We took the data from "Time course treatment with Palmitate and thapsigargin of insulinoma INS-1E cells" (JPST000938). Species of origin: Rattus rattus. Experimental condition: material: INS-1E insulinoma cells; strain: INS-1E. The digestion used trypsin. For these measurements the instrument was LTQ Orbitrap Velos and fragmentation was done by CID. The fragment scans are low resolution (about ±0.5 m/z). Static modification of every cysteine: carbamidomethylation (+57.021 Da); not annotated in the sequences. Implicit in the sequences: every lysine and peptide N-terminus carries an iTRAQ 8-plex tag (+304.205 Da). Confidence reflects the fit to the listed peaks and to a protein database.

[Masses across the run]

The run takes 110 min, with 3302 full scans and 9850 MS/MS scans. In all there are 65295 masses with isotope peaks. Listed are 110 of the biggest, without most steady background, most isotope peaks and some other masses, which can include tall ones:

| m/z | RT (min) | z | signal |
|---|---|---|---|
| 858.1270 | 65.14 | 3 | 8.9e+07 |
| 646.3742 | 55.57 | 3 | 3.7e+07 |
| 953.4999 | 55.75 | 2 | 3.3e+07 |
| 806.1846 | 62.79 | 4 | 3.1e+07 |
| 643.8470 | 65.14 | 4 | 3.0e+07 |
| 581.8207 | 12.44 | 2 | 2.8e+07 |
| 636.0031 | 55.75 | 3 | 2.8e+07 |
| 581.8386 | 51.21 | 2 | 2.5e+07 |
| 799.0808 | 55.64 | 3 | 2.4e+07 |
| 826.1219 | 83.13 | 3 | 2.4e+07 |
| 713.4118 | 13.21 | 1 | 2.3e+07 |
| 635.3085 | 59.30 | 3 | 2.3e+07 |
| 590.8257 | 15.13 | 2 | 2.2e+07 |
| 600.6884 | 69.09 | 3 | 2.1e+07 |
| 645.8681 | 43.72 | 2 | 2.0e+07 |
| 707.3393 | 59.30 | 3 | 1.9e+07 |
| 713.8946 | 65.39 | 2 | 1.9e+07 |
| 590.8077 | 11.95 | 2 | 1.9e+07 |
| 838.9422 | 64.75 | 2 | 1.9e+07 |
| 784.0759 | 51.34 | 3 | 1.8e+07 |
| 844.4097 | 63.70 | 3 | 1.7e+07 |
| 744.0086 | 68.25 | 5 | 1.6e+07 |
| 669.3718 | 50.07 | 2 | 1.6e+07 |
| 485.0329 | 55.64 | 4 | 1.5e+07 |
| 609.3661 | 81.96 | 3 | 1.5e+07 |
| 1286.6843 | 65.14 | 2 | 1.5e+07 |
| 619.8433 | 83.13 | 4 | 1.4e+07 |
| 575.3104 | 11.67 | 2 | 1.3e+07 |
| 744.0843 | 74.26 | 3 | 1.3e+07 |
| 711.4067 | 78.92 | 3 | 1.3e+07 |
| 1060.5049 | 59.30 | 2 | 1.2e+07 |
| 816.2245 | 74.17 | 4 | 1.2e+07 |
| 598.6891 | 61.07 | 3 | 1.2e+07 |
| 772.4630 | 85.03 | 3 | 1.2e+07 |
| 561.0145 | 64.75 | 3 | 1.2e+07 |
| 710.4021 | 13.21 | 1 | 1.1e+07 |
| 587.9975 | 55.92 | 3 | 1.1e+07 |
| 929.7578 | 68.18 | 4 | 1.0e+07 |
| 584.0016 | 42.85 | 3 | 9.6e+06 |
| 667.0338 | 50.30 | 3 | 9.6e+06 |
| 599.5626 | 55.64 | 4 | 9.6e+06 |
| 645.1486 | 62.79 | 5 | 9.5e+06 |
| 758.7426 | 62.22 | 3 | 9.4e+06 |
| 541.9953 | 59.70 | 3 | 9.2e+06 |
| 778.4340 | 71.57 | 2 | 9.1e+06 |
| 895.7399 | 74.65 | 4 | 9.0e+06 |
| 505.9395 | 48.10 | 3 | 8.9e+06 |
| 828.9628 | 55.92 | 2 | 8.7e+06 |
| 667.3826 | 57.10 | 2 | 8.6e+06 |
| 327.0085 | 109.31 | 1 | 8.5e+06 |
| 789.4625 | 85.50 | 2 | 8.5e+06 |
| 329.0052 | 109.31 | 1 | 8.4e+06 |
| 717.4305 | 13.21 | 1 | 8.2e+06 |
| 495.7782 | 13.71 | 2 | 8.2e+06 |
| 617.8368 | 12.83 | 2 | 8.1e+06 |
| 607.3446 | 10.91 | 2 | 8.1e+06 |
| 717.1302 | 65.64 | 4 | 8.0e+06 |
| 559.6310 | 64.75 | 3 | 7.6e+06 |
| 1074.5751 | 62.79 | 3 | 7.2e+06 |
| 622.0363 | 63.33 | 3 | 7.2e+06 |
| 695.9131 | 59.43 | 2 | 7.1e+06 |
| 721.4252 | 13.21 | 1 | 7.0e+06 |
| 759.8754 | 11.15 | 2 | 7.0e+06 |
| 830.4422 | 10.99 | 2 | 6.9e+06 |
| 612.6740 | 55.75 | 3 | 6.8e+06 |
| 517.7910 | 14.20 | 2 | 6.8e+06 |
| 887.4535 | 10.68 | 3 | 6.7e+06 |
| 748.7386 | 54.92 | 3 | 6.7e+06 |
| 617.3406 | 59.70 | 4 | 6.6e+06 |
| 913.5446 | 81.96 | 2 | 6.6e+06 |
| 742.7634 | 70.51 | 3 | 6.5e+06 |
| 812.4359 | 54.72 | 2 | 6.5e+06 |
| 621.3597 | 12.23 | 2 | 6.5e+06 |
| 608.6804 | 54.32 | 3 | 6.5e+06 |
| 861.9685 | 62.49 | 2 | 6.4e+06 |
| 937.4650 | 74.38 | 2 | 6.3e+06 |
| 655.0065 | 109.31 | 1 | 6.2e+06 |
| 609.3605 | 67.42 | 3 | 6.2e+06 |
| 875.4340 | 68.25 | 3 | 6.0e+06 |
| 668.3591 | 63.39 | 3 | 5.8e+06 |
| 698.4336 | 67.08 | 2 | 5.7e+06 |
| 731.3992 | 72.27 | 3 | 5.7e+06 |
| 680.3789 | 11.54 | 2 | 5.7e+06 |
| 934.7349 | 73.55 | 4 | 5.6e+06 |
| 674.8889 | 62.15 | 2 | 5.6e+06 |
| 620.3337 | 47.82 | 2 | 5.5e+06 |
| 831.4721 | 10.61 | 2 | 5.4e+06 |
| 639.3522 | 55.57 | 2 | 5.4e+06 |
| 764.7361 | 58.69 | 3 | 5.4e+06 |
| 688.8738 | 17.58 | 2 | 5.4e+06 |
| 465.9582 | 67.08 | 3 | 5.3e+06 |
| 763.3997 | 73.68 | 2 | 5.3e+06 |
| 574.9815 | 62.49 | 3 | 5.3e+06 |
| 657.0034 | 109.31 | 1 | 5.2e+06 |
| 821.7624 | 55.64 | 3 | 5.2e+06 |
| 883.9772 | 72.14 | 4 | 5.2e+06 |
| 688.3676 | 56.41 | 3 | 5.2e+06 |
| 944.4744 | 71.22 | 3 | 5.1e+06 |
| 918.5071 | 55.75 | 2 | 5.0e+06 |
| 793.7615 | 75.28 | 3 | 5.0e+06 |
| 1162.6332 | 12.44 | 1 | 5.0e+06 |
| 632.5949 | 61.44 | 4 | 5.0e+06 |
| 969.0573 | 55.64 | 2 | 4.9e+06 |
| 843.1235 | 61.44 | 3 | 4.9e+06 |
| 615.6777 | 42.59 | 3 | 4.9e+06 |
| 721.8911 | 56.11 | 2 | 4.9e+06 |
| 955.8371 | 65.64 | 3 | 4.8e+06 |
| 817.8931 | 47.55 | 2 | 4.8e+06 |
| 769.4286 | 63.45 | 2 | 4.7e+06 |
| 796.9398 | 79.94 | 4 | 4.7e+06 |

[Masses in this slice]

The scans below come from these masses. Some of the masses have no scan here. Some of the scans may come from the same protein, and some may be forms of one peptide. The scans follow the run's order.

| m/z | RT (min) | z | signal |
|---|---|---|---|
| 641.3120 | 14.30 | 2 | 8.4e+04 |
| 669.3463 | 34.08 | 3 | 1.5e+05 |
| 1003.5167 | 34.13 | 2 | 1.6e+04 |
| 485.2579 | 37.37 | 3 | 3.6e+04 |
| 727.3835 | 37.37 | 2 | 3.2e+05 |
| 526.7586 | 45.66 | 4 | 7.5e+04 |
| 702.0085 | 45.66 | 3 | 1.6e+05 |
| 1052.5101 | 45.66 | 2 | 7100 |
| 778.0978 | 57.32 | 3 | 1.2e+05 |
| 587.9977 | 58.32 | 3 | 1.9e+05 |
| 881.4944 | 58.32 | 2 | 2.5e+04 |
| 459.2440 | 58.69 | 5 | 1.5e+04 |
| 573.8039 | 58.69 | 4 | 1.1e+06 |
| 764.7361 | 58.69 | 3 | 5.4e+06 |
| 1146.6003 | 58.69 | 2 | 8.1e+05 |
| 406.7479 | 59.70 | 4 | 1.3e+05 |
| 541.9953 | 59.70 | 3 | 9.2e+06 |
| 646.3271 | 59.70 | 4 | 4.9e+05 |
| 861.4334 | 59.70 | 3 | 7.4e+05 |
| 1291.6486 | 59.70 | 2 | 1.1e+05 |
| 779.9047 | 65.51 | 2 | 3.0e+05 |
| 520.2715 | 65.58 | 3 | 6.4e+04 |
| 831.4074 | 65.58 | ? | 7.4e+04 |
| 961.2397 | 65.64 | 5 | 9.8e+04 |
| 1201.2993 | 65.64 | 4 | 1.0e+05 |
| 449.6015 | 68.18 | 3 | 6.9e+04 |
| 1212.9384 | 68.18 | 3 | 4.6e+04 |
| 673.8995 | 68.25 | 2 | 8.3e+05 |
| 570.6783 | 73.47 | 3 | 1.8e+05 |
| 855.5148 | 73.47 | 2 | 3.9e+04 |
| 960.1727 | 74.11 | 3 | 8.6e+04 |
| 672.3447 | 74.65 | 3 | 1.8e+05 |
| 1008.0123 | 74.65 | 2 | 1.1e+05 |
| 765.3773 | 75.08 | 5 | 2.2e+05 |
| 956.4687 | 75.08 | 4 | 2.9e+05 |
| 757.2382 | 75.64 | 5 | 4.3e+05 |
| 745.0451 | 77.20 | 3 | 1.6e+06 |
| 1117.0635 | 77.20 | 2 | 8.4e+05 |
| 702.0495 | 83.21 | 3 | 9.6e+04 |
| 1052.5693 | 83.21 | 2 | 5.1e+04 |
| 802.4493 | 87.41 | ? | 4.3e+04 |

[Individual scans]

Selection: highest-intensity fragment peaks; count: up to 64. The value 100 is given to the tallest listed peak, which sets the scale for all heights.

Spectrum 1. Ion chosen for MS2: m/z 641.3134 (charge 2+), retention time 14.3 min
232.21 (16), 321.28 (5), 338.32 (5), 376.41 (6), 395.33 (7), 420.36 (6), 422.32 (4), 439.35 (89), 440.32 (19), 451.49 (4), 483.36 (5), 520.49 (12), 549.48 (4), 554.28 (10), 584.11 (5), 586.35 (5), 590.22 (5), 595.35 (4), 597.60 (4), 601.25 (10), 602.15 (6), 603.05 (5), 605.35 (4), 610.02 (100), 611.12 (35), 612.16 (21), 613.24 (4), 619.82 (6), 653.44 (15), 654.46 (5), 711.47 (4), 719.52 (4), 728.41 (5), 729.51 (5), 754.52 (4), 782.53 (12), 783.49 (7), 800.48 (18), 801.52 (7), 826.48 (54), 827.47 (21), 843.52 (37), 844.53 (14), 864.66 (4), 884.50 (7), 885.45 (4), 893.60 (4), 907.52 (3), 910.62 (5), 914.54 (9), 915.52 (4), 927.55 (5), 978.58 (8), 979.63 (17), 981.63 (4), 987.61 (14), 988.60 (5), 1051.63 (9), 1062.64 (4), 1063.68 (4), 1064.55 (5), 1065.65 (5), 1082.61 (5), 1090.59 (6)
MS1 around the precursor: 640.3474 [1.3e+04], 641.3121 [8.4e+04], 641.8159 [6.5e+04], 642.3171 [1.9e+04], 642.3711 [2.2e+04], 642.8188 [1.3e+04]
Peak labels: nothing assigned
Call: not identified

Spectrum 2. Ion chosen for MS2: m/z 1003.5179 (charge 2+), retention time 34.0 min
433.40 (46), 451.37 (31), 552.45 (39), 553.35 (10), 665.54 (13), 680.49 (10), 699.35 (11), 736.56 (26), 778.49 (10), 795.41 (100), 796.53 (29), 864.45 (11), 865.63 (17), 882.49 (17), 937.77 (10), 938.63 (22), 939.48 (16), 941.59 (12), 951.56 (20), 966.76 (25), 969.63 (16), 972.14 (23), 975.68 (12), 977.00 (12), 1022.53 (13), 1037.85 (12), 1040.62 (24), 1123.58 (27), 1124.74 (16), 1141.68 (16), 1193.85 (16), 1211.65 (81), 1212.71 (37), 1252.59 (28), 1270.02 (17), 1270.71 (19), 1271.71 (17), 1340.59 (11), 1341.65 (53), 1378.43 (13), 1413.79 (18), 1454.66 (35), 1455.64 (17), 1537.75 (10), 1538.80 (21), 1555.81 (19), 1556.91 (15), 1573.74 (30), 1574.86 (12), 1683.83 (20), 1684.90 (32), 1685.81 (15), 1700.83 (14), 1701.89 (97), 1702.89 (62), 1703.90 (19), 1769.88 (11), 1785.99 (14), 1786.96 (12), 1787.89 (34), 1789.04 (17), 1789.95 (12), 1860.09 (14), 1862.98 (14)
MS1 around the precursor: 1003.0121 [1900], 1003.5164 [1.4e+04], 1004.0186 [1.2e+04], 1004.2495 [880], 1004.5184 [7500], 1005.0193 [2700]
Peak labels: y1 +K (451.37), y2 +T (552.45), y3 +L (665.54), y4 +A (736.56), y5 +E (865.63), y6 +T (966.76), y7 +A (1037.85), y9 +SS (1211.65), y11 +SD (1413.79), y12 +C (1573.74), b1 +Q (433.40), b3 +CS (680.49), b4 +D (795.41), b5 +S (882.49), b6 +S (969.63), b7 +A (1040.62), b8 +T (1141.68), b9 +E (1270.71), b10 +A (1341.65), b11 +L (1454.66), b12 +T (1555.81), b4-NH3 (778.49), b5-H2O (864.45), b6-H2O (951.56), b7-H2O (1022.53), b8-H2O (1123.58), b9-H2O (1252.59), b12-H2O (1537.75), b12-NH3 (1538.80), y2 isotope (553.35), b4 isotope (796.53), y9 isotope (1212.71), b9 isotope (1271.71), b11 isotope (1455.64), b12 isotope (1556.91), y12 isotope (1574.86)
Call: QCSDSSATEALTK
Match probability: 99%
Source protein: Stalled ribosome sensor GCN1 (Gcn1, F1LRI5, Rattus norvegicus)

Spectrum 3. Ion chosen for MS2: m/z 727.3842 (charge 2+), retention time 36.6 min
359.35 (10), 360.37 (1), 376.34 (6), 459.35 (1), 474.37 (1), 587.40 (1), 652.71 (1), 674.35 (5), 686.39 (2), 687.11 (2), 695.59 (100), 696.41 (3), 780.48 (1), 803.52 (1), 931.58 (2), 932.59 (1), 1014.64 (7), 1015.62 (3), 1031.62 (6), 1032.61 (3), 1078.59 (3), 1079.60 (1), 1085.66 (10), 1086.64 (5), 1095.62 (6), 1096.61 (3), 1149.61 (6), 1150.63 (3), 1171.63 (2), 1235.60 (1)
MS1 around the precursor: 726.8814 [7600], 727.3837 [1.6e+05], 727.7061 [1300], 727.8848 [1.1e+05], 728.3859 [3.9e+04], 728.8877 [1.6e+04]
Peak labels: y3 +ALR (359.35), y4 +D (474.37), y6 +TV (674.35), y8 +QE (931.58), b1 +A (376.34), b4 +M(+15.99)QE (780.48), b7 +TVD (1095.62), b8-NH3 (1149.61), y3 isotope (360.37), y8 isotope (932.59), b7 isotope (1096.61), b8-NH3 isotope (1150.63)
Call: AM(+15.99)QETVDALR
Match probability: 99%
Source protein: Kinesin-like protein KIF21A (Kif21a, D3ZCG2, Rattus norvegicus)

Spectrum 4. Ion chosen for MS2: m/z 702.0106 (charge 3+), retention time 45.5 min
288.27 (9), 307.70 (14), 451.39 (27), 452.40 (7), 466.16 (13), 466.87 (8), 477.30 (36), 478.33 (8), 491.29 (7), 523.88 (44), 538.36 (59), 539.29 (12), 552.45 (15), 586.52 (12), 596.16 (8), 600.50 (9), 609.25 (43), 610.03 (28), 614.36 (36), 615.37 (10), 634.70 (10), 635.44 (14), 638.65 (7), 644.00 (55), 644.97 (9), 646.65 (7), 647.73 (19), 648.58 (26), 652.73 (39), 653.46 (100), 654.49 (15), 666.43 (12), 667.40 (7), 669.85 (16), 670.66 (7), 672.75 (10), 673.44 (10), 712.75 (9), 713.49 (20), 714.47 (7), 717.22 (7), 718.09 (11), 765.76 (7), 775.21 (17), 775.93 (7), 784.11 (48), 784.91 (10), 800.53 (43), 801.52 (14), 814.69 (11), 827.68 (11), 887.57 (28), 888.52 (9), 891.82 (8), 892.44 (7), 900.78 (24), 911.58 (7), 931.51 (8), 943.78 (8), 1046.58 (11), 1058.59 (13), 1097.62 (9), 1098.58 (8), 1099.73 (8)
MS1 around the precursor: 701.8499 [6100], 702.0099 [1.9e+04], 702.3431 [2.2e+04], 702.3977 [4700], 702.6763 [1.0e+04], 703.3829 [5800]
Peak labels: y1 +K (451.39), y2 +S (538.36), y3 +D (653.46), y4 +F (800.53), y5 +S (887.57), y7 +GN (1058.59), y11++ (814.69), b2 +GD (477.30), b3 +H (614.36), b3++ (307.70), b4 +V (713.49), b5 +W(+31.99) (931.51), b6 +D (1046.58), b6++ (523.88), b7++ +G (552.45), b8++ +N (609.25), b9++ +S (652.73), b11++ +FD (784.11), b12++ +S (827.68), y3-H2O (635.44), b8-H2O++ (600.50), b9-H2O++ (644.00), y1 isotope (452.40), b2 isotope (478.33), y2 isotope (539.29), b3 isotope (615.37), y3 isotope (654.49), b4 isotope (714.47), y4 isotope (801.52), y5 isotope (888.52)
Call: GDHVW(+31.99)DGNSFDSK
Match probability: 90%
Source protein: Peptidylglycine alpha-amidating monooxygenase (Pam, P14925, Rattus norvegicus)

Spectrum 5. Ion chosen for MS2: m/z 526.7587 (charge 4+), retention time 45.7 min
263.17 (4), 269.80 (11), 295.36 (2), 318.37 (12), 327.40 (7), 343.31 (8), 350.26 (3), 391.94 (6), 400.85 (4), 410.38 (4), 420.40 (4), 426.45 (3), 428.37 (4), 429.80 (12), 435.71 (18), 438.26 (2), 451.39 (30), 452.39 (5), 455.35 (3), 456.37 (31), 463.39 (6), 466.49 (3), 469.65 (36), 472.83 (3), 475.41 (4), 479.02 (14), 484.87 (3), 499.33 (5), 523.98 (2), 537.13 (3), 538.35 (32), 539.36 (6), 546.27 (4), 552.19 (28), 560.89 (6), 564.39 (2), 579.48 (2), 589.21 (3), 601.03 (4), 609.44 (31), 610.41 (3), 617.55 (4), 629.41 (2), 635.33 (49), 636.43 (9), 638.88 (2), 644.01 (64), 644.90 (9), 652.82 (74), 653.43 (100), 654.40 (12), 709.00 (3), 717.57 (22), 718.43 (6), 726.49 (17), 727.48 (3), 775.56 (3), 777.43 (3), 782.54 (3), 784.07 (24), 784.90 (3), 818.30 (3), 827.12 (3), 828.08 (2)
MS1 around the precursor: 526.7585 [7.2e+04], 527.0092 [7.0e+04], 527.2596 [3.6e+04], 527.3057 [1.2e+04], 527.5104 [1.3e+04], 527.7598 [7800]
Same neutral mass as scan 4, in a different charge state and at about the same time. The peaks in common include scan 4's b7++, b8++, b9++, b11++, y1, y2 and y3.
Peak labels: y1 +K (451.39), y2 +S (538.35), y2++ (269.80), y3 +D (653.43), b7++ (552.19), b8++ +N (609.44), b9++ +S (652.82), b10++ +F (726.49), b11++ +D (784.07), b9-H2O++ (644.01), b10-H2O++ (717.57), y1 isotope (452.39), y2 isotope (539.36), y3 isotope (654.40)
Call: GDHVW(+31.99)DGNSFDSK
Match probability: 80%
Competing matches: other (prob. 20%)
Source protein: Peptidylglycine alpha-amidating monooxygenase (Pam, P14925, Rattus norvegicus), if the peptide is right

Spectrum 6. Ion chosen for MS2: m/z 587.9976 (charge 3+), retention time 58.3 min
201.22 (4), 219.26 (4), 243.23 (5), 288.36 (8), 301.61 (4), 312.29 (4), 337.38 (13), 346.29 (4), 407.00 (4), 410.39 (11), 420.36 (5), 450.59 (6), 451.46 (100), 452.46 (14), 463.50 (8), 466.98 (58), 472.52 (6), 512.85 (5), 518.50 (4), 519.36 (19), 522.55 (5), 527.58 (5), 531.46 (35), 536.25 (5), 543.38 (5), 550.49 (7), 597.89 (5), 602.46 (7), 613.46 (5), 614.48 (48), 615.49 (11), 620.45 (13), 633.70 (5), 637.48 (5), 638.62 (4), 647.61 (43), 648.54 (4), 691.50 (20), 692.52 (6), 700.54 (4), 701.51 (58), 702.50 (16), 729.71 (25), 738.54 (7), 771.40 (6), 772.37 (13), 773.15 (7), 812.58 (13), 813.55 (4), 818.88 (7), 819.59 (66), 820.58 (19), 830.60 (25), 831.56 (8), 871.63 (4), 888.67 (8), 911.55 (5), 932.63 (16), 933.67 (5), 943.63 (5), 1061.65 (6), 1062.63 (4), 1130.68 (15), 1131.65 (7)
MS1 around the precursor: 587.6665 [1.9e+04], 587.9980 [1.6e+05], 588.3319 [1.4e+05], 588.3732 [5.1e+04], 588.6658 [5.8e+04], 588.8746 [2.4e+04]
Peak labels: y1 +K (451.46), y2 +Y (614.48), y3 +S (701.51), y4 +E (830.60), y5 +L (943.63), y5++ (472.52), b1 +D (420.36), b2 +V (519.36), b3 +T (620.45), b4 +A (691.50), b5 +Q (819.59), b5++ (410.39), b6 +L (932.63), b6++ (466.98), b7 +E (1061.65), b7++ (531.46), y4-H2O (812.58), b3-H2O (602.46), b8-H2O (1130.68), b9-H2O++ (647.61), y1 isotope (452.46), y2 isotope (615.49), b4 isotope (692.52), y3 isotope (702.50), b5 isotope (820.58), y4 isotope (831.56), b6 isotope (933.67), b7 isotope (1062.63)
Call: DVTAQLESYK
Match probability: 99%
Source protein: Hyaluronan-mediated motility receptor (Hmmr, P97779, Rattus norvegicus)

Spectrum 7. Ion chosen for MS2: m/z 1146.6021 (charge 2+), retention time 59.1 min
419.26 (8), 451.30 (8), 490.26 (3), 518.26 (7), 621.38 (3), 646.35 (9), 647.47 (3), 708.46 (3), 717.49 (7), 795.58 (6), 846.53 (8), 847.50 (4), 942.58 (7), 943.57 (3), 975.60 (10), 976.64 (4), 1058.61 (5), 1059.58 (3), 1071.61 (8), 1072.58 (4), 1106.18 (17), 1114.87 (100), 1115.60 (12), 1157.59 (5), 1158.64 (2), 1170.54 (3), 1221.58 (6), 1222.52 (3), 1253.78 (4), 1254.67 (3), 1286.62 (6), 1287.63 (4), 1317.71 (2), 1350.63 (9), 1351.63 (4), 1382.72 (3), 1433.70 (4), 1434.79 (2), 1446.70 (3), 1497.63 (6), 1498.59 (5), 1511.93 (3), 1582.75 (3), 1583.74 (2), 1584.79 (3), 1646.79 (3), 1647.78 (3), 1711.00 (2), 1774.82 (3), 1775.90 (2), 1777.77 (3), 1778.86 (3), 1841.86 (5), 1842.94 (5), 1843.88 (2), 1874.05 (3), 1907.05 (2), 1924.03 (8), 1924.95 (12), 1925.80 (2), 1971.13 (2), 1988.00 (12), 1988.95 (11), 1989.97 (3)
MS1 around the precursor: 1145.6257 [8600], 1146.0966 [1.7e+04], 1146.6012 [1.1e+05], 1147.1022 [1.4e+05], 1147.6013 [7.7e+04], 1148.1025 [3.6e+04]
Peak labels: y1 +K (451.30), y3 +GL (621.38), y4 +S (708.46), y5 +S (795.58), y6 +F (942.58), y7 +E (1071.61), y8 +V (1170.54), y9 +M(+15.99) (1317.71), y10 +E (1446.70), y12 +AE (1646.79), y13 +Q (1774.82), y14 +V (1874.05), b1 +N (419.26), b2 +V (518.26), b3 +Q (646.35), b4 +A (717.49), b5 +E (846.53), b6 +E (975.60), b8 +M(+15.99)V (1221.58), b9 +E (1350.63), b10 +F (1497.63), b11 +S (1584.79), b14 +SGL (1841.86), a2 (490.26), b3 isotope (647.47), b5 isotope (847.50), y6 isotope (943.57), b6 isotope (976.64), y7 isotope (1072.58), b8 isotope (1222.52), b9 isotope (1351.63), b10 isotope (1498.59), y12 isotope (1647.78), y13 isotope (1775.90), b14 isotope (1842.94)
Call: NVQAEEM(+15.99)VEFSSGLK
Match probability: 99%
Source protein: ATP synthase F(1) complex subunit alpha, mitochondrial (Atp5f1a, P15999, Rattus norvegicus)

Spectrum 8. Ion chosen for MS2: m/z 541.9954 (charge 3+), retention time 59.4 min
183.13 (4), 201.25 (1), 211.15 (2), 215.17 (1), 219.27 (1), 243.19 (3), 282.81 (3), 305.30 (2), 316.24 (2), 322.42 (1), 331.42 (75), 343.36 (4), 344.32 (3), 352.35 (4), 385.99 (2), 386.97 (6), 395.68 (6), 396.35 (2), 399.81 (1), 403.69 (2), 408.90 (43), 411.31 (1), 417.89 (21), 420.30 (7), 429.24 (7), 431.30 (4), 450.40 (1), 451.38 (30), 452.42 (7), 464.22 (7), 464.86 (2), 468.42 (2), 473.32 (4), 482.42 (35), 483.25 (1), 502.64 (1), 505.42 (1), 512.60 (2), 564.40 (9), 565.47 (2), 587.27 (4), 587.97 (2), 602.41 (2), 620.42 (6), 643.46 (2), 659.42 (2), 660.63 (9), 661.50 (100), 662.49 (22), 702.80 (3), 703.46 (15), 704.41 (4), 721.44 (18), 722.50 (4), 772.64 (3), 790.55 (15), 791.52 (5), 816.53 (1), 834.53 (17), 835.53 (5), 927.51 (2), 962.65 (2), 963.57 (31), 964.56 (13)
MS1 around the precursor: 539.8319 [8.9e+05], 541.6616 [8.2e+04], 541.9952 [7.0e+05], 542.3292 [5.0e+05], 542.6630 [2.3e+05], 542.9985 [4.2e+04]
Peak labels: y1 +K (451.38), y2 +L (564.40), y2++ (282.81), y3 +P (661.50), y3++ (331.42), y4 +E (790.55), b1 +D (420.30), b3 +LS (620.42), b4 +T (721.44), b5 +I (834.53), b5++ (417.89), b6 +E (963.57), b6++ (482.42), b4-H2O (703.46), b4-H2O++ (352.35), b5-H2O++ (408.90), b6-H2O++ (473.32), y2 isotope (565.47), y3 isotope (662.49), b4-H2O isotope (704.41), b4 isotope (722.50), y4 isotope (791.52), b5 isotope (835.53), b6 isotope (964.56)
Call: DLSTIEPLK
Match probability: 50%
Competing matches: DISTLEPLK (prob. 50%)
These differ only by I and L, which have the same mass.
Source protein: Acidic leucine-rich nuclear phosphoprotein 32 family member A (Anp32a, P49911, Rattus norvegicus) (or a close relative)

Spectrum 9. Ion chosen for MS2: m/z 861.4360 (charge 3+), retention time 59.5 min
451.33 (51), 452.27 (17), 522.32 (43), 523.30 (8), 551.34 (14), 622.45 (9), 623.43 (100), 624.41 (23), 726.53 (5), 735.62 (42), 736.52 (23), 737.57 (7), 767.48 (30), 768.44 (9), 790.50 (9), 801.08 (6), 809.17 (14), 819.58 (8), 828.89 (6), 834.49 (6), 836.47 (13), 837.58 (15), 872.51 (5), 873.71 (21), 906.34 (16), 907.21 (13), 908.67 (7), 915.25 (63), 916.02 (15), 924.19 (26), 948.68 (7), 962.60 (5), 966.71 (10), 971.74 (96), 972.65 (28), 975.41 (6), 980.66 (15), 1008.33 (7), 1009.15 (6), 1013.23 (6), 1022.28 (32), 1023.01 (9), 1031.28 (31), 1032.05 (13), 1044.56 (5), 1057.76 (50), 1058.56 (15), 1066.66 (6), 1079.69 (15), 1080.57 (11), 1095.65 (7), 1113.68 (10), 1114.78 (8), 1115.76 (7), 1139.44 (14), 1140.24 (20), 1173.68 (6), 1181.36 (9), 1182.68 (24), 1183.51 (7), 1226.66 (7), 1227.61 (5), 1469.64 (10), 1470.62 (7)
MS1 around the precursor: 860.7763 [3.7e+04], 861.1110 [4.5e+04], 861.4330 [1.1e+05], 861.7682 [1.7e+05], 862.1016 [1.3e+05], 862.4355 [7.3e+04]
Peak labels: y1 +K (451.33), y2 +A (522.32), y3 +T (623.43), y4 +L (736.52), y5 +T (837.58), y6 +E (966.71), y7 +F (1113.68), y13++ (908.67), b2 +M(+15.99)V (551.34), b4 +SE (767.48), b7 +SPQ (1079.69), b8 +M(+15.99) (1226.66), b10 +NE (1469.64), b10++ (735.62), b11++ +F (809.17), b12++ +E (873.71), b13++ +T (924.19), b14++ +L (980.66), b15++ +T (1031.28), y5-H2O (819.58), y6-H2O (948.68), y7-H2O (1095.65), b5-H2O (836.47), b10-H2O++ (726.53), b13-H2O++ (915.25), b14-H2O++ (971.74), b15-H2O++ (1022.28), y3 isotope (624.41), y4 isotope (737.57), b4 isotope (768.44), b7 isotope (1080.57), y7 isotope (1114.78), b8 isotope (1227.61), b10 isotope (1470.62)
Call: M(+15.99)VSESPQM(+15.99)NEFETLTAK
Match probability: 99%
Source protein: Kinesin-like protein KIF21A (Kif21a, D3ZCG2, Rattus norvegicus)

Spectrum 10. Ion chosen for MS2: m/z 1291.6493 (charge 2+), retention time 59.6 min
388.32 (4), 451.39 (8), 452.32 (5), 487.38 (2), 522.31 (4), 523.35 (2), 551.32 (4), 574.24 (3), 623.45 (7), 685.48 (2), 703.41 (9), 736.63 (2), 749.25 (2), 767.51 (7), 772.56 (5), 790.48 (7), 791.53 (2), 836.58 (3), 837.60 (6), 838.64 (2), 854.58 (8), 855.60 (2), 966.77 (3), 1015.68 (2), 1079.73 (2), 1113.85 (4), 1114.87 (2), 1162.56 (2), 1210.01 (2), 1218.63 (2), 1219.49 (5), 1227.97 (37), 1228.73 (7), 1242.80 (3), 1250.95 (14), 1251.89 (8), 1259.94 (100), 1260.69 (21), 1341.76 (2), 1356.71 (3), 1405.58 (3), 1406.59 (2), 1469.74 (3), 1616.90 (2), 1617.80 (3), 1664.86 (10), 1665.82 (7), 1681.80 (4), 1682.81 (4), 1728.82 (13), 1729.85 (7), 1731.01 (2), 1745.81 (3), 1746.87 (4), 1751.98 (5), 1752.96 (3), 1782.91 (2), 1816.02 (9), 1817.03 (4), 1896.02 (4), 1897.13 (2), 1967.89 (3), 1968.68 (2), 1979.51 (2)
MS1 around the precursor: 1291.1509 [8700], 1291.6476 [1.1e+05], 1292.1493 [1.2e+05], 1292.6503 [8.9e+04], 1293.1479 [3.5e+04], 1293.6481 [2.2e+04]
The same neutral mass as scan 9, in a different charge state and at about the same time. The peaks in common include that scan's b10, y1, y2, y3, y4, y5, y6 and y7.
Peak labels: y1 +K (451.39), y2 +A (522.31), y3 +T (623.45), y4 +L (736.63), y5 +T (837.60), y6 +E (966.77), y7 +F (1113.85), y8 +E (1242.80), y9 +N (1356.71), y13 (1816.02), b2 +M(+15.99)V (551.32), b4 +SE (767.51), b5 +S (854.58), b7 +PQ (1079.73), b10 +M(+15.99)NE (1469.74), b11 +F (1616.90), b12 +E (1745.81), b5-H2O (836.58), y12 or b12-NH3 (1728.82), y5 isotope (838.64), b5 isotope (855.60), y7 isotope (1114.87), b11 isotope (1617.80), y13 isotope (1817.03)
Call: M(+15.99)VSESPQM(+15.99)NEFETLTAK
Match probability: 99%
Source protein: Kinesin-like protein KIF21A (Kif21a, D3ZCG2, Rattus norvegicus)

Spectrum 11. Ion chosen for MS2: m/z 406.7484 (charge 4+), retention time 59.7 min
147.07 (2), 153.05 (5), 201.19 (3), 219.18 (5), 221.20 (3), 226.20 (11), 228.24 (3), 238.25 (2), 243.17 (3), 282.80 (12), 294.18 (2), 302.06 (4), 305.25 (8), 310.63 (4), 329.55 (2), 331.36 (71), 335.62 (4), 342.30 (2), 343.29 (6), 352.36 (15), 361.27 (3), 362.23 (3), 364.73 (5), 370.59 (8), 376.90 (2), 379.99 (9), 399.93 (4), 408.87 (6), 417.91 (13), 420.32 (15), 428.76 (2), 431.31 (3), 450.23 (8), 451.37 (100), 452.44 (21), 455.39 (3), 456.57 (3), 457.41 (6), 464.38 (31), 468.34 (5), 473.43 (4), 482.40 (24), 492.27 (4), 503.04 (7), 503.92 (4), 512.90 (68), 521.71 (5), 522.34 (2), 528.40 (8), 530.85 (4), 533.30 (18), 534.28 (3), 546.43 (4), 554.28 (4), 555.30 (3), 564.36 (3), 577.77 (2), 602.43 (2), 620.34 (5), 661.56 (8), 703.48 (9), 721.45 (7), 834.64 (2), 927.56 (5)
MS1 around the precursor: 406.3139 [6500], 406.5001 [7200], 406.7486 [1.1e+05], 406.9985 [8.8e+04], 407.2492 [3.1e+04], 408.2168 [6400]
Peak labels: y1 +K (451.37), y1++ (226.20), y2 +L (564.36), y2++ (282.80), y3 +P (661.56), y3++ (331.36), y6++ +TIE (503.04), b1 +D (420.32), b2 +L (533.30), b3 +S (620.34), b4 +T (721.45), b4++ (361.27), b5 +I (834.64), b5++ (417.91), b6++ +E (482.40), b7++ +P (530.85), b3-H2O (602.43), b4-H2O (703.48), b4-H2O++ (352.36), b2 isotope (534.28)
Call: DLSTIEPLK
Match probability: 50%
Competing matches: DISTLEPLK (prob. 50%)
These differ only by I and L, which have the same mass.
Source protein: Acidic leucine-rich nuclear phosphoprotein 32 family member A (Anp32a, P49911, Rattus norvegicus) (or a close relative)

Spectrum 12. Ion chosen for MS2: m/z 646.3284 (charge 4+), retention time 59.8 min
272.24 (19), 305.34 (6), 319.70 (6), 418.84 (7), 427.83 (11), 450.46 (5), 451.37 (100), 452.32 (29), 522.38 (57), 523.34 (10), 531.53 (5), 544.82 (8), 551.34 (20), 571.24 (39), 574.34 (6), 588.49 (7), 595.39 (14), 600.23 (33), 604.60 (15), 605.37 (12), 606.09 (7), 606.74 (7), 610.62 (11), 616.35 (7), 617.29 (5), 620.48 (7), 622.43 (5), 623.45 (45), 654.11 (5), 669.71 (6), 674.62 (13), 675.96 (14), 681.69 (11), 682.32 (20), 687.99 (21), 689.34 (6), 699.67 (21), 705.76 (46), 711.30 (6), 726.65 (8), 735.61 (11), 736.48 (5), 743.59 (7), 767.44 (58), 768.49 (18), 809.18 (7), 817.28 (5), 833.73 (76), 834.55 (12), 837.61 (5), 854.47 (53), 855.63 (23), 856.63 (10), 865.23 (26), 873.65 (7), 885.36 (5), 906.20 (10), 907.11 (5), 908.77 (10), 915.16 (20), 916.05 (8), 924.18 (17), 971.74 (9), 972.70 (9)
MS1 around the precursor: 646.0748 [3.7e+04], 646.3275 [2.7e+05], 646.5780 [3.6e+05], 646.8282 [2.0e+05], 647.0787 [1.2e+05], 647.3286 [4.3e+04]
Same neutral mass as scan 10, in a different charge state and at about the same time. Shared peaks include that scan's b2, b4, b5, y1, y2, y3 and y5.
Peak labels: y1 +K (451.37), y2 +A (522.38), y3 +T (623.45), y5 +TL (837.61), y12++ (865.23), y13++ +S (908.77), b2 +M(+15.99)V (551.34), b4 +SE (767.44), b5 +S (854.47), b10++ (735.61), b13++ +FET (924.18), b13-H2O++ (915.16), b14-H2O++ (971.74), b4 isotope (768.49), b5 isotope (855.63)
Call: M(+15.99)VSESPQM(+15.99)NEFETLTAK
Match probability: 99%
Source protein: Kinesin-like protein KIF21A (Kif21a, D3ZCG2, Rattus norvegicus)

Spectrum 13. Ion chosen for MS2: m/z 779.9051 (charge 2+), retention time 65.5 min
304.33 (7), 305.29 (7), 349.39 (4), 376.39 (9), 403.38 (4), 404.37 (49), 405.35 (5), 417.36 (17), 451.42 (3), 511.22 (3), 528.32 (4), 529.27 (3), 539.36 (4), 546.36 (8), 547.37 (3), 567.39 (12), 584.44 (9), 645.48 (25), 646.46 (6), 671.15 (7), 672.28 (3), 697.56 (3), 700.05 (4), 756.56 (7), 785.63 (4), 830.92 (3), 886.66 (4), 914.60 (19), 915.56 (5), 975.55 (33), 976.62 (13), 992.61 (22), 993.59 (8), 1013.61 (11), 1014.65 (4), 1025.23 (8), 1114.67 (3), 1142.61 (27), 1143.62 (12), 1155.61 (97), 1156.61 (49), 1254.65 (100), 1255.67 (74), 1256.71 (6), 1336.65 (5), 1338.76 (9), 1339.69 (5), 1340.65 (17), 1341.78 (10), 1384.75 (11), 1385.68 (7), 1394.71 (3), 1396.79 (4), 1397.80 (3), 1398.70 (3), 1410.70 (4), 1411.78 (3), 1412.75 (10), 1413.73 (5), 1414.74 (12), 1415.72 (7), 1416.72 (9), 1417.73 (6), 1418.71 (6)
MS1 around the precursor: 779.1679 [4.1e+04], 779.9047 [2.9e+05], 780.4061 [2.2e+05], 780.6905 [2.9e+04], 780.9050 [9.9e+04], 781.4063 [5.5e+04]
Peak labels: y2 +ER (304.33), y3 +L (417.36), y4 +E (546.36), y5 +V (645.48), y7 +W(+31.99)E (992.61), y8 +Y (1155.61), b1 +V (404.37), b2 +Y (567.39), b3 +W(+31.99) (785.63), b4 +E (914.60), b5 +V (1013.61), b6 +E (1142.61), b8 +LE (1384.75), y4-H2O (528.32), y6-H2O (756.56), y7-NH3 (975.55), a1 (376.39), a2 (539.36), a6 (1114.67), b1 isotope (405.35), y4 isotope (547.37), y5 isotope (646.46), b4 isotope (915.56), y7-NH3 isotope (976.62), y7 isotope (993.59), b5 isotope (1014.65), b6 isotope (1143.62), y8 isotope (1156.61), b8 isotope (1385.68)
Call: VYW(+31.99)EVELER
Match probability: 90%
Source protein: Tripartite motif-containing 26 (Trim26, A0ABK0L9U8, Rattus norvegicus)

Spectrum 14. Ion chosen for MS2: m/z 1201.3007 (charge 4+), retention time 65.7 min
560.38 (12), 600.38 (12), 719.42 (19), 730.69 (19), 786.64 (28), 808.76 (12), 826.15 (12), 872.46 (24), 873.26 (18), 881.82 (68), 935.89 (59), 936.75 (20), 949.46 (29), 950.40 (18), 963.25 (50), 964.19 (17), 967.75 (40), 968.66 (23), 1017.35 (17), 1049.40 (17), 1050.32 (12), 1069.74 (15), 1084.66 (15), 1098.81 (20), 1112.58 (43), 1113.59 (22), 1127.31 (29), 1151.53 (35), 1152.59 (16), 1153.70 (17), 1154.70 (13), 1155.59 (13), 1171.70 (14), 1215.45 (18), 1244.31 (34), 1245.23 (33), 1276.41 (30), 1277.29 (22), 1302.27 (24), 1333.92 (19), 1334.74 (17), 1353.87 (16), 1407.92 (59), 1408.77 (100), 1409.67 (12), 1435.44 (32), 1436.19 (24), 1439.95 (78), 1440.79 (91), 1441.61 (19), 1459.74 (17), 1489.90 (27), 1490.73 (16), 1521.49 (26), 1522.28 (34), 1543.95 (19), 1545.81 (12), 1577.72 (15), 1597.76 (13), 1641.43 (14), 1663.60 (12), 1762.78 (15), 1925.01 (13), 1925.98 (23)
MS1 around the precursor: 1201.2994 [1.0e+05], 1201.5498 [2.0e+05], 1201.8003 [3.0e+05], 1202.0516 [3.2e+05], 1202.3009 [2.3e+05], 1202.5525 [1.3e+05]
Peak labels: y10 (1215.45), y17++ (967.75), y18++ +Y (1049.40), y21++ +YQY (1276.41), y24++ +PDD (1439.95), y25++ +Y (1521.49), b2 +RV (560.38), b4 +PE (786.64), b5 +Y (949.46), b6 +Y (1112.58), b7++ +S (600.38), b9 +PY (1459.74), b9++ (730.69), b12++ +SSQ (881.82), b13 +Y (1925.01), b13++ (963.25), b19++ (1353.87), b20++ +Y (1435.44), a6 (1084.66), a7 (1171.70), y22++ or y33-H2O+++ (1333.92), b5 isotope (950.40), b6 isotope (1113.59)
Call: RVPEYYSPYSSQYPDDYQYYPPGVRPDSICSM(+15.99)PAYDR
Match probability: 90%
Source protein: Pleckstrin homology domain containing A6 (Plekha6, A0A8I6AI30, Rattus norvegicus)

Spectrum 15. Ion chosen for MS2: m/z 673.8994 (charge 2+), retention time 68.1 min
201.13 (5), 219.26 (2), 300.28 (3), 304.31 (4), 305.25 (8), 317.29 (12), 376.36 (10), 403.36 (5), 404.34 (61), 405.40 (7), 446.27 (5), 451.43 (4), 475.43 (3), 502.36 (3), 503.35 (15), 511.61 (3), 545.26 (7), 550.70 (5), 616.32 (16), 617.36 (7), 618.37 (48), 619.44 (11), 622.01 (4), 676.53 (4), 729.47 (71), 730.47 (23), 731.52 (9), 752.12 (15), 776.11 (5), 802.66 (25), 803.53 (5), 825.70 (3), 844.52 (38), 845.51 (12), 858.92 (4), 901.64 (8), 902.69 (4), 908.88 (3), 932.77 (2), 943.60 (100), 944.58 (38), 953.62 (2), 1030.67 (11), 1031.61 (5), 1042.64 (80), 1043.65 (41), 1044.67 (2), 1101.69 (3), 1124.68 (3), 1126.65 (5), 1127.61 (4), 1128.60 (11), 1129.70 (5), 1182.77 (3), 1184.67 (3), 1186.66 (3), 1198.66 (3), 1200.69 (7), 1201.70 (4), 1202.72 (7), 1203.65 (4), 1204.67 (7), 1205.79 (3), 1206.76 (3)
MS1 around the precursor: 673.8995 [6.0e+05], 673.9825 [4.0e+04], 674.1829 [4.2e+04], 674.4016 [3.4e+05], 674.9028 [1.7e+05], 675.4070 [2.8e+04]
Peak labels: y3 +AAR (317.29), y4 +E (446.27), y6 +AV (616.32), y7 +L (729.47), y8 +D (844.52), y9 +V (943.60), b1 +V (404.34), b2 +V (503.35), b3 +D (618.37), b4 +L (731.52), b5 +A (802.66), b6 +V (901.64), b7 +E (1030.67), b8 +A (1101.69), a1 (376.36), a2 (475.43), b1 isotope (405.40), y6 isotope (617.36), b3 isotope (619.44), y7 isotope (730.47), b5 isotope (803.53), y8 isotope (845.51), b6 isotope (902.69), y9 isotope (944.58), b7 isotope (1031.61)
Call: VVDLAVEAAR
Match probability: 99%
Source protein: Cytosolic endo-beta-N-acetylglucosaminidase (Engase, A6HL61, Rattus norvegicus)

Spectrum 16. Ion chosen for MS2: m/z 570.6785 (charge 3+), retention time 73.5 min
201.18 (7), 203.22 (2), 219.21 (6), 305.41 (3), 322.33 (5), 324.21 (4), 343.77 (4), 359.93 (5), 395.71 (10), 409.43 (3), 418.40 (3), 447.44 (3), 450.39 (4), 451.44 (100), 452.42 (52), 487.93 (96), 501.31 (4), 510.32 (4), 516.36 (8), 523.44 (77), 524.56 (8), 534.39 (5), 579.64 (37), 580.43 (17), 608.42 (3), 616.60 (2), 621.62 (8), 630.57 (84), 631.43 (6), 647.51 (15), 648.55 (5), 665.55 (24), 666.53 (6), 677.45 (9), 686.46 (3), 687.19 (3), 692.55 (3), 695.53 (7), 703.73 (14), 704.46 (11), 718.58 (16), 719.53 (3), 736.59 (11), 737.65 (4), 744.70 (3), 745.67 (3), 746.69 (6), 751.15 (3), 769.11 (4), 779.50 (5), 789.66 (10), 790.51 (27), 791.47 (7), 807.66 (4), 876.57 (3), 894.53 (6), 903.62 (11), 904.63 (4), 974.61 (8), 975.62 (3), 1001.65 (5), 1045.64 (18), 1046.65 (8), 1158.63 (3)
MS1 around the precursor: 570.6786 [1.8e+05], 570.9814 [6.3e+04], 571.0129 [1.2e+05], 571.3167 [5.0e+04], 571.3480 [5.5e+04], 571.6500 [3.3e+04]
Peak labels: y1 +K (451.44), y3 +LT (665.55), y4 +A (736.59), y5 +A (807.66), b4 (677.45), b5 +I (790.51), b6 +L (903.62), b7 +A (974.61), b7++ (487.93), b8 +A (1045.64), b8++ (523.44), b9++ +L (579.64), b10++ +T (630.57), y3-H2O (647.51), y4-H2O (718.58), y5-H2O (789.66), y3 isotope (666.53), y4 isotope (737.65), b5 isotope (791.47), b6 isotope (904.63), b7 isotope (975.62), b8 isotope (1046.65)
Call: GEADILAALTK
Match probability: 99%
Source protein: Tripartite motif-containing 26 (Trim26, A0ABK0L9U8, Rattus norvegicus)

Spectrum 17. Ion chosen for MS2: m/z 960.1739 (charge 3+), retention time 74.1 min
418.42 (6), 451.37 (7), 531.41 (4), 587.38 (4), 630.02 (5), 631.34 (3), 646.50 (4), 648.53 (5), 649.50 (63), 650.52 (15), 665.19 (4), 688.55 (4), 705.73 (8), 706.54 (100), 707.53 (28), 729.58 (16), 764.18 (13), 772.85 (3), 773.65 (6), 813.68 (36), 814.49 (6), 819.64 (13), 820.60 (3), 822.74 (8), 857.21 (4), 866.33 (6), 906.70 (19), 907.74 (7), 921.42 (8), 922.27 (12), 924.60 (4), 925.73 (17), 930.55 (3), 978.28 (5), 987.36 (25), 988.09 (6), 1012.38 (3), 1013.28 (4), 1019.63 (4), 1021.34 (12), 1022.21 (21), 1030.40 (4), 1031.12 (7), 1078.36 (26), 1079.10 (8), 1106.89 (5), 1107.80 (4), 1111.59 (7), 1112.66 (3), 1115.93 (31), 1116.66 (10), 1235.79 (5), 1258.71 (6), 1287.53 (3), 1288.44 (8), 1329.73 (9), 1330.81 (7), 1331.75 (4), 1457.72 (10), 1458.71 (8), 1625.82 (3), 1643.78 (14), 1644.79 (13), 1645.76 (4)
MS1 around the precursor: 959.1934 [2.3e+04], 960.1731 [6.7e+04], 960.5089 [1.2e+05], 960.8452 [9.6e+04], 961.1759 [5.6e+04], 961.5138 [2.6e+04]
Peak labels: y1 +K (451.37), y3 +PT (649.50), y4 +G (706.54), y5 +L (819.64), y6 +S (906.70), y7 +L (1019.63), y9 +SE (1235.79), b1 +L (418.42), b2 +L (531.41), b3 +D (646.50), b7 (1111.59), b8 +M(+15.99) (1258.71), b9 +A (1329.73), b10 +Q (1457.72), b10++ (729.58), b12 +SV (1643.78), b14++ +SE (930.55), b15++ +L (987.36), b18++ +SLG (1115.93), y4-H2O (688.55), b11-H2O++ (764.18), b12-H2O (1625.82), b12-H2O++ (813.68), b14-H2O++ (921.42), b17-H2O++ (1078.36), y3 isotope (650.52), y4 isotope (707.53), y5 isotope (820.60), y6 isotope (907.74), b7 isotope (1112.66), b9 isotope (1330.81), b10 isotope (1458.71), b12 isotope (1644.79)
Call: LLDGM(+15.99)NFM(+15.99)AQSVSELSLGPTK
Match probability: 99%
Source protein: Zinc finger FYVE domain-containing protein 1 (Zfyve1, D4A3T4, Rattus norvegicus)

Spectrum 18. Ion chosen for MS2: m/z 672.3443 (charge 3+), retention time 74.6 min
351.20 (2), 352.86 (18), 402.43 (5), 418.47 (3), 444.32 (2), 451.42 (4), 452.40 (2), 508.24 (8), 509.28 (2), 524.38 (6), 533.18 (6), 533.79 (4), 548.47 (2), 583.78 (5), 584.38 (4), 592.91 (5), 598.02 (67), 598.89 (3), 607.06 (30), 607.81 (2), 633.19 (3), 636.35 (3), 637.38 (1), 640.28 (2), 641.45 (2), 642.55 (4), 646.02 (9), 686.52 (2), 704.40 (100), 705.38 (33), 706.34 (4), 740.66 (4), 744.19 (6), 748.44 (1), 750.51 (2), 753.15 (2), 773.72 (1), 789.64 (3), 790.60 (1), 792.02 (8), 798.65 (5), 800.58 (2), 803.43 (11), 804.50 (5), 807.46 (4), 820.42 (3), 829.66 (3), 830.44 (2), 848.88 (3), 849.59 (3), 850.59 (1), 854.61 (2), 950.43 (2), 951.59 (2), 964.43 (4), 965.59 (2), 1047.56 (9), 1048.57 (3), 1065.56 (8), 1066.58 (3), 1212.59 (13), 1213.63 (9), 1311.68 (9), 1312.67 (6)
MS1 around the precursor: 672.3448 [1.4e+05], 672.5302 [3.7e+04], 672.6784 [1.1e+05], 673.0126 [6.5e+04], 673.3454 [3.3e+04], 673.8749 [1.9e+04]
Peak labels: y4 (508.24), y6 +PV (704.40), y6++ (352.86), y7 +V (803.43), y7++ (402.43), y10++ +DTF (583.78), b2 +LW(+31.99) (636.35), b4 +NV (849.59), b5 +D (964.43), b6 +T (1065.56), b7 +F (1212.59), b7++ (607.06), b8 +V (1311.68), b6-H2O (1047.56), b7-H2O++ (598.02), y4 isotope (509.28), b2 isotope (637.38), y6 isotope (705.38), y7 isotope (804.50), b4 isotope (850.59), b5 isotope (965.59), b6 isotope (1066.58), b7 isotope (1213.63), b8 isotope (1312.67)
Call: LW(+31.99)NVDTFVPVGEM(+15.99)R
Match probability: 85%
Competing matches: other (prob. 15%)
Source protein: Kinesin-like protein KIF21A (Kif21a, D3ZCG2, Rattus norvegicus)

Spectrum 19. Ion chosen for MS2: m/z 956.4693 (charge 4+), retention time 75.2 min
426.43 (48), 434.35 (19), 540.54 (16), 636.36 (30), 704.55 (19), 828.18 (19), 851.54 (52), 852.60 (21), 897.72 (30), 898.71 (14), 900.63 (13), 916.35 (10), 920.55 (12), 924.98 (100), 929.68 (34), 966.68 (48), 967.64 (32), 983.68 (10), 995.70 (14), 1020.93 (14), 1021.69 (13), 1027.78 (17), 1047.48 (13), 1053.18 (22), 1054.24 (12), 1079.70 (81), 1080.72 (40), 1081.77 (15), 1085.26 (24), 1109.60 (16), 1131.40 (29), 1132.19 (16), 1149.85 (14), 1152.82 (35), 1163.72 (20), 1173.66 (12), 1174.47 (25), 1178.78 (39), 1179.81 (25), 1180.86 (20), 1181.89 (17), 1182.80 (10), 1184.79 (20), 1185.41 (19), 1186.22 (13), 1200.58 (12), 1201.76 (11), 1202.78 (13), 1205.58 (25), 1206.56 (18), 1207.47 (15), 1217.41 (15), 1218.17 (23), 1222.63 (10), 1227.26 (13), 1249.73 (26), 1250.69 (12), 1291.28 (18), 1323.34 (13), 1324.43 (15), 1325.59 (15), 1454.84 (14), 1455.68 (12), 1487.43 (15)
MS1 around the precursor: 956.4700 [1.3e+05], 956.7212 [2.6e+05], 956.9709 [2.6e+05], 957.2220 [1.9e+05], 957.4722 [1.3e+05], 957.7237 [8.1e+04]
Peak labels: y3 +KPR (704.55), y4 +F (851.54), y4++ (426.43), y5 +D (966.68), y6 +I (1079.70), y6++ (540.54), y7 +V (1178.78), y11++ (828.18), y14++ +PVD (983.68), b1 +E (434.35), b3 +SD (636.36), b6 +TYF (1047.48), b12++ (929.68), b14++ +PV (1027.78), b15++ +D (1085.26), b16++ +E (1149.85), b18++ +EA (1249.73), b19++ +F (1323.34), y4 isotope (852.60), y5 isotope (967.64), y6 isotope (1080.72), y7 isotope (1179.81)
Call: ESDTYFCM(+15.99)SM(+15.99)RLPVDEEAFVIDFKPR
Match probability: 99%
Source protein: Peptidylglycine alpha-amidating monooxygenase (Pam, P14925, Rattus norvegicus)

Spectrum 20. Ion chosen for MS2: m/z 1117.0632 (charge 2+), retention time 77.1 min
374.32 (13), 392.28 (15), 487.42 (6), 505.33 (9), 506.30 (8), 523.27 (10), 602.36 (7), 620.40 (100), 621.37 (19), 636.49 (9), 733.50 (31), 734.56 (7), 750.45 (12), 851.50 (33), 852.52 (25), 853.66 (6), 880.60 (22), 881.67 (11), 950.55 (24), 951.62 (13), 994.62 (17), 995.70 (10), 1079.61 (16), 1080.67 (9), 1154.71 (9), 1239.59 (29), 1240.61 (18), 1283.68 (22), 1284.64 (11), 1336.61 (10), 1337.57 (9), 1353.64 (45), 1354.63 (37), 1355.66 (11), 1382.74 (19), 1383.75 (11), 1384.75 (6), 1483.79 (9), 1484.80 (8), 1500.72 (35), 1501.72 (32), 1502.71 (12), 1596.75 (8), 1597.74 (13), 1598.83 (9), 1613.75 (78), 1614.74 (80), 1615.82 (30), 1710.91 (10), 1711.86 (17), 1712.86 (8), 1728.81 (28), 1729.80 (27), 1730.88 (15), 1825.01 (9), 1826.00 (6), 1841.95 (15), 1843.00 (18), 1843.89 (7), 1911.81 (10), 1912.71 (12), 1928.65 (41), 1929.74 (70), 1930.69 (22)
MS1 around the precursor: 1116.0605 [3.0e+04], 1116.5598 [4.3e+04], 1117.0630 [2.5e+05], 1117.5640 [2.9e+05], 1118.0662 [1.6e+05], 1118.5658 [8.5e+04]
Peak labels: y4 (523.27), y5 +L (636.49), y6 +N (750.45), y7 +T (851.50), y8 +V (950.55), y9 +E (1079.61), y10 +C (1239.59), y11 +N (1353.64), y12 +F (1500.72), y13 +L (1613.75), y14 +D (1728.81), y15 +L (1841.95), b1 +S (392.28), b2 +L (505.33), b3 +D (620.40), b4 +L (733.50), b5 +F (880.60), b6 +N (994.62), b7 +C (1154.71), b8 +E (1283.68), b9 +V (1382.74), b10 +T (1483.79), b11 +N (1597.74), b12 +L (1710.91), b13 +N (1825.01), y11-NH3 (1336.61), y13-NH3 (1596.75), y14-NH3 (1711.86), b2-H2O (487.42), b3-H2O (602.36), b3 isotope (621.37), b4 isotope (734.56), b5 isotope (881.67), y8 isotope (951.62), b6 isotope (995.70), y9 isotope (1080.67), y10 isotope (1240.61), b8 isotope (1284.64), y11-NH3 isotope (1337.57), y11 isotope (1354.63), b9 isotope (1383.75), b10 isotope (1484.80), y12 isotope (1501.72), b11 isotope (1598.83), y13 isotope (1614.74), y14-NH3 isotope (1712.86), y14 isotope (1729.80), b13 isotope (1826.00), y15 isotope (1843.00)
Call: SLDLFNCEVTNLNAYR
Match probability: 99%
Source protein: Acidic leucine-rich nuclear phosphoprotein 32 family member A (Anp32a, P49911, Rattus norvegicus)

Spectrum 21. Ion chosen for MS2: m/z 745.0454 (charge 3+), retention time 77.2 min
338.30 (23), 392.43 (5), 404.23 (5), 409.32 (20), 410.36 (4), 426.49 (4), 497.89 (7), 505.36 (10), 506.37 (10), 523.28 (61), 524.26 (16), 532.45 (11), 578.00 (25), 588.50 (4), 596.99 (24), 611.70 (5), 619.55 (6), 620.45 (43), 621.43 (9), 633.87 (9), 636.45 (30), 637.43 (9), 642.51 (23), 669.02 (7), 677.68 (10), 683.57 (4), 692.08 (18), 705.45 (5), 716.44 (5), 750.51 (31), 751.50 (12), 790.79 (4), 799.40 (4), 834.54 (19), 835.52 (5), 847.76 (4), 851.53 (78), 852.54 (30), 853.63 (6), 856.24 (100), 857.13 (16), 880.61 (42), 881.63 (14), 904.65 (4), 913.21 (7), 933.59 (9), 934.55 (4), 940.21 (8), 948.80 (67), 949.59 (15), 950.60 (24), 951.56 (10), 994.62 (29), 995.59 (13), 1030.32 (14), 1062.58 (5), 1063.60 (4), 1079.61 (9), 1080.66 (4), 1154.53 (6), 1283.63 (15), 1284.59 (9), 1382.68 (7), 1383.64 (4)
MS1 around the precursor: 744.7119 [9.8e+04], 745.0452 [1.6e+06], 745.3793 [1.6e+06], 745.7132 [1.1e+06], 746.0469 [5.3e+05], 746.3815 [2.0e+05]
Same neutral mass as scan 20, in a different charge state and at about the same time. The peaks in common include that scan's b8, b9, y4, y5, y6, y7, y8 and y9.
Peak labels: y2 +YR (338.30), y3 +A (409.32), y4 +N (523.28), y5 +L (636.45), y6 +N (750.51), y7 +T (851.53), y7++ (426.49), y8 +V (950.60), y9 +E (1079.61), y11++ +NC (677.68), b1 +S (392.43), b5 (880.61), b6 +N (994.62), b7 +C (1154.53), b7++ (578.00), b8 +E (1283.63), b8++ (642.51), b9 +V (1382.68), b9++ (692.08), b12++ +TNL (856.24), b14++ +NA (948.80), b15++ +Y (1030.32), y7-NH3 (834.54), y8-NH3 (933.59), y9-NH3 (1062.58), b2 or y4-H2O (505.36), b3 or y10++ (620.45), y3 isotope (410.36), y4 isotope (524.26), y5 isotope (637.43), y6 isotope (751.50), y7-NH3 isotope (835.52), y7 isotope (852.54), b5 isotope (881.63), y8-NH3 isotope (934.55), y8 isotope (951.56), b6 isotope (995.59), y9-NH3 isotope (1063.60), y9 isotope (1080.66), b8 isotope (1284.59), b9 isotope (1383.64)
Call: SLDLFNCEVTNLNAYR
Match probability: 99%
Source protein: Acidic leucine-rich nuclear phosphoprotein 32 family member A (Anp32a, P49911, Rattus norvegicus)

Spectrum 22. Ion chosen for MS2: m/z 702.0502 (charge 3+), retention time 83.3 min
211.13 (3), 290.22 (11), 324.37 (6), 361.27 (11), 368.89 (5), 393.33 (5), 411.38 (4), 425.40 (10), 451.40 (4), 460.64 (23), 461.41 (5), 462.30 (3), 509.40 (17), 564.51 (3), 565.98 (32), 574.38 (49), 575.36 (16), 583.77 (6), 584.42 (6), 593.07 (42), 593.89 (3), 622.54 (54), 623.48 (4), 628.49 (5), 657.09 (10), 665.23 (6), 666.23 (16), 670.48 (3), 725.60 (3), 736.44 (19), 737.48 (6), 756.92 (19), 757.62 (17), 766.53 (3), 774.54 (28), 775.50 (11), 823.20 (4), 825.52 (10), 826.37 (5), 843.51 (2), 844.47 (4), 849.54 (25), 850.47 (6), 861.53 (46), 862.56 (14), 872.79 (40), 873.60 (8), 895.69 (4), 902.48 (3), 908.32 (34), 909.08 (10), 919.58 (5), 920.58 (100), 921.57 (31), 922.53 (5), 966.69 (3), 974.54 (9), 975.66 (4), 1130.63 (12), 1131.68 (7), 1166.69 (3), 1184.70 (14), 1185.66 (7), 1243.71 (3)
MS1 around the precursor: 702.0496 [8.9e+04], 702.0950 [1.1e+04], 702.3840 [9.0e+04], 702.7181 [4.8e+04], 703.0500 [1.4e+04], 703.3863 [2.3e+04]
Peak labels: y2 +DR (290.22), y3 +A (361.27), y5 +NV (574.38), y7 +SL (774.54), y8 +S (861.53), y9 +L (974.54), y11 +PL (1184.70), y11++ (593.07), y12++ +A (628.49), b4 (736.44), b5 +L (849.54), b5++ (425.40), b6 +A (920.58), b7++ +P (509.40), b8 +L (1130.63), b8++ (565.98), b9 +L (1243.71), b9++ (622.54), b10++ +S (666.23), b13++ +SLN (823.20), b14++ +V (872.79), b15++ +A (908.32), y6-NH3 (670.48), y8-H2O (843.51), y8-NH3 (844.47), y11-H2O (1166.69), b6-H2O (902.48), b10-H2O++ (657.09), b12-H2O++ (756.92), y5 isotope (575.36), b4 isotope (737.48), y7 isotope (775.50), b5 isotope (850.47), y8 isotope (862.56), b6 isotope (921.57), y9 isotope (975.66), b8 isotope (1131.68), y11 isotope (1185.66)
Call: CAEALAPLLSSLNVADR
Match probability: 99%
Source protein: Ankyrin repeat domain 52 (Ankrd52, D4ACT4, Rattus norvegicus)

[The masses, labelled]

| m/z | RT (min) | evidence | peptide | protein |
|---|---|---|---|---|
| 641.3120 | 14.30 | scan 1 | no label | - |
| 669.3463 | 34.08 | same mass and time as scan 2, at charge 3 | QCSDSSATEALTK | Gcn1 |
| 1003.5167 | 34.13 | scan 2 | QCSDSSATEALTK | Gcn1 |
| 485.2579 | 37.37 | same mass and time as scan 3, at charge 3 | AM(+15.99)QETVDALR | Kif21a |
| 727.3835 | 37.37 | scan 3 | AM(+15.99)QETVDALR | Kif21a |
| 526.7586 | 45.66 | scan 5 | GDHVW(+31.99)DGNSFDSK (uncertain) | Pam, if the peptide is right |
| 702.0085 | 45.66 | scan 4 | GDHVW(+31.99)DGNSFDSK | Pam |
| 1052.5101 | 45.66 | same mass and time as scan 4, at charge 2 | GDHVW(+31.99)DGNSFDSK | Pam |
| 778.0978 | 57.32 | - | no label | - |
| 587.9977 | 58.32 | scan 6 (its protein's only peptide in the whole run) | DVTAQLESYK | Hmmr (rests on one peptide) |
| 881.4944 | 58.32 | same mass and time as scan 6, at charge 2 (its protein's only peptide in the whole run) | DVTAQLESYK | Hmmr (rests on one peptide) |
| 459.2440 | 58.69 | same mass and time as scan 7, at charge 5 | NVQAEEM(+15.99)VEFSSGLK | Atp5f1a |
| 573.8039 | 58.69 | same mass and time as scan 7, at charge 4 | NVQAEEM(+15.99)VEFSSGLK | Atp5f1a |
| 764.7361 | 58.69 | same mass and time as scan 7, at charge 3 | NVQAEEM(+15.99)VEFSSGLK | Atp5f1a |
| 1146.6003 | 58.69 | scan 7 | NVQAEEM(+15.99)VEFSSGLK | Atp5f1a |
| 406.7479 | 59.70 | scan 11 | DLSTIEPLK (I or L uncertain) | Anp32a (or a close relative) |
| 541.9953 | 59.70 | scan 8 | DLSTIEPLK (I or L uncertain) | Anp32a (or a close relative) |
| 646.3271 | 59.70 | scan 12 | M(+15.99)VSESPQM(+15.99)NEFETLTAK | Kif21a |
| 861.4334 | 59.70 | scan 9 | M(+15.99)VSESPQM(+15.99)NEFETLTAK | Kif21a |
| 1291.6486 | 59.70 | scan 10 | M(+15.99)VSESPQM(+15.99)NEFETLTAK | Kif21a |
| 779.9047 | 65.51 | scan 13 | VYW(+31.99)EVELER | Trim26 |
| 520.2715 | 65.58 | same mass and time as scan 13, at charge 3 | VYW(+31.99)EVELER | Trim26 |
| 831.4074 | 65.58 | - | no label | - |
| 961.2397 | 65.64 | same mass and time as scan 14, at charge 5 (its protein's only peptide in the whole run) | RVPEYYSPYSSQYPDDYQYYPPGVRPDSICSM(+15.99)PAYDR | Plekha6 (rests on one peptide) |
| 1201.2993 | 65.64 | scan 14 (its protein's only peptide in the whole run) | RVPEYYSPYSSQYPDDYQYYPPGVRPDSICSM(+15.99)PAYDR | Plekha6 (rests on one peptide) |
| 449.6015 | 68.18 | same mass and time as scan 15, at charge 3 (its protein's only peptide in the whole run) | VVDLAVEAAR | Engase (rests on one peptide) |
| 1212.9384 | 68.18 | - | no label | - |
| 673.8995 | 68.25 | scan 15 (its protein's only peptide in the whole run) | VVDLAVEAAR | Engase (rests on one peptide) |
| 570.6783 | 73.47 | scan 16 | GEADILAALTK | Trim26 |
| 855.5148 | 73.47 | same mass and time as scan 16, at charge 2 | GEADILAALTK | Trim26 |
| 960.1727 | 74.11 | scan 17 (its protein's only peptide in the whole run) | LLDGM(+15.99)NFM(+15.99)AQSVSELSLGPTK | Zfyve1 (rests on one peptide) |
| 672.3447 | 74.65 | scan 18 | LW(+31.99)NVDTFVPVGEM(+15.99)R | Kif21a |
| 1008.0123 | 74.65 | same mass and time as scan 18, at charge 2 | LW(+31.99)NVDTFVPVGEM(+15.99)R | Kif21a |
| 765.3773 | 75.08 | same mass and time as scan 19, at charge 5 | ESDTYFCM(+15.99)SM(+15.99)RLPVDEEAFVIDFKPR | Pam |
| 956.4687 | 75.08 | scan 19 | ESDTYFCM(+15.99)SM(+15.99)RLPVDEEAFVIDFKPR | Pam |
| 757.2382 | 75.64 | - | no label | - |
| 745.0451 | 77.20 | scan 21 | SLDLFNCEVTNLNAYR | Anp32a |
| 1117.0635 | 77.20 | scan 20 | SLDLFNCEVTNLNAYR | Anp32a |
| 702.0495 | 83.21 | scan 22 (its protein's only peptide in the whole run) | CAEALAPLLSSLNVADR | Ankrd52 (rests on one peptide) |
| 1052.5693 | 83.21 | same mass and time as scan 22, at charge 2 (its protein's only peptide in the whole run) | CAEALAPLLSSLNVADR | Ankrd52 (rests on one peptide) |
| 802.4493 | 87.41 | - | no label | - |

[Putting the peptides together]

- Scans 3, 9, 10, 12 and 18: 3 peptides of Kinesin-like protein KIF21A (Kif21a, D3ZCG2, Rattus norvegicus). These scans cover residues 253-269, 441-450 and 1608-1621 of its 1672 residues.
- Scans 4 and 19: 2 peptides of Peptidylglycine alpha-amidating monooxygenase (Pam, P14925, Rattus norvegicus). These scans cover residues 75-100 and 534-546 of its 976 residues. Scan 5 may belong here too.
- Scans 8, 11, 20 and 21: 2 peptides of Acidic leucine-rich nuclear phosphoprotein 32 family member A (Anp32a, P49911, Rattus norvegicus). These scans cover residues 102-110 and 117-132 of its 247 residues. 1 of the peptides could also come from a close relative.
- Scans 13 and 16: 2 peptides of Tripartite motif-containing 26 (Trim26, A0ABK0L9U8, Rattus norvegicus). These scans cover residues 195-205 and 399-407 of its 570 residues.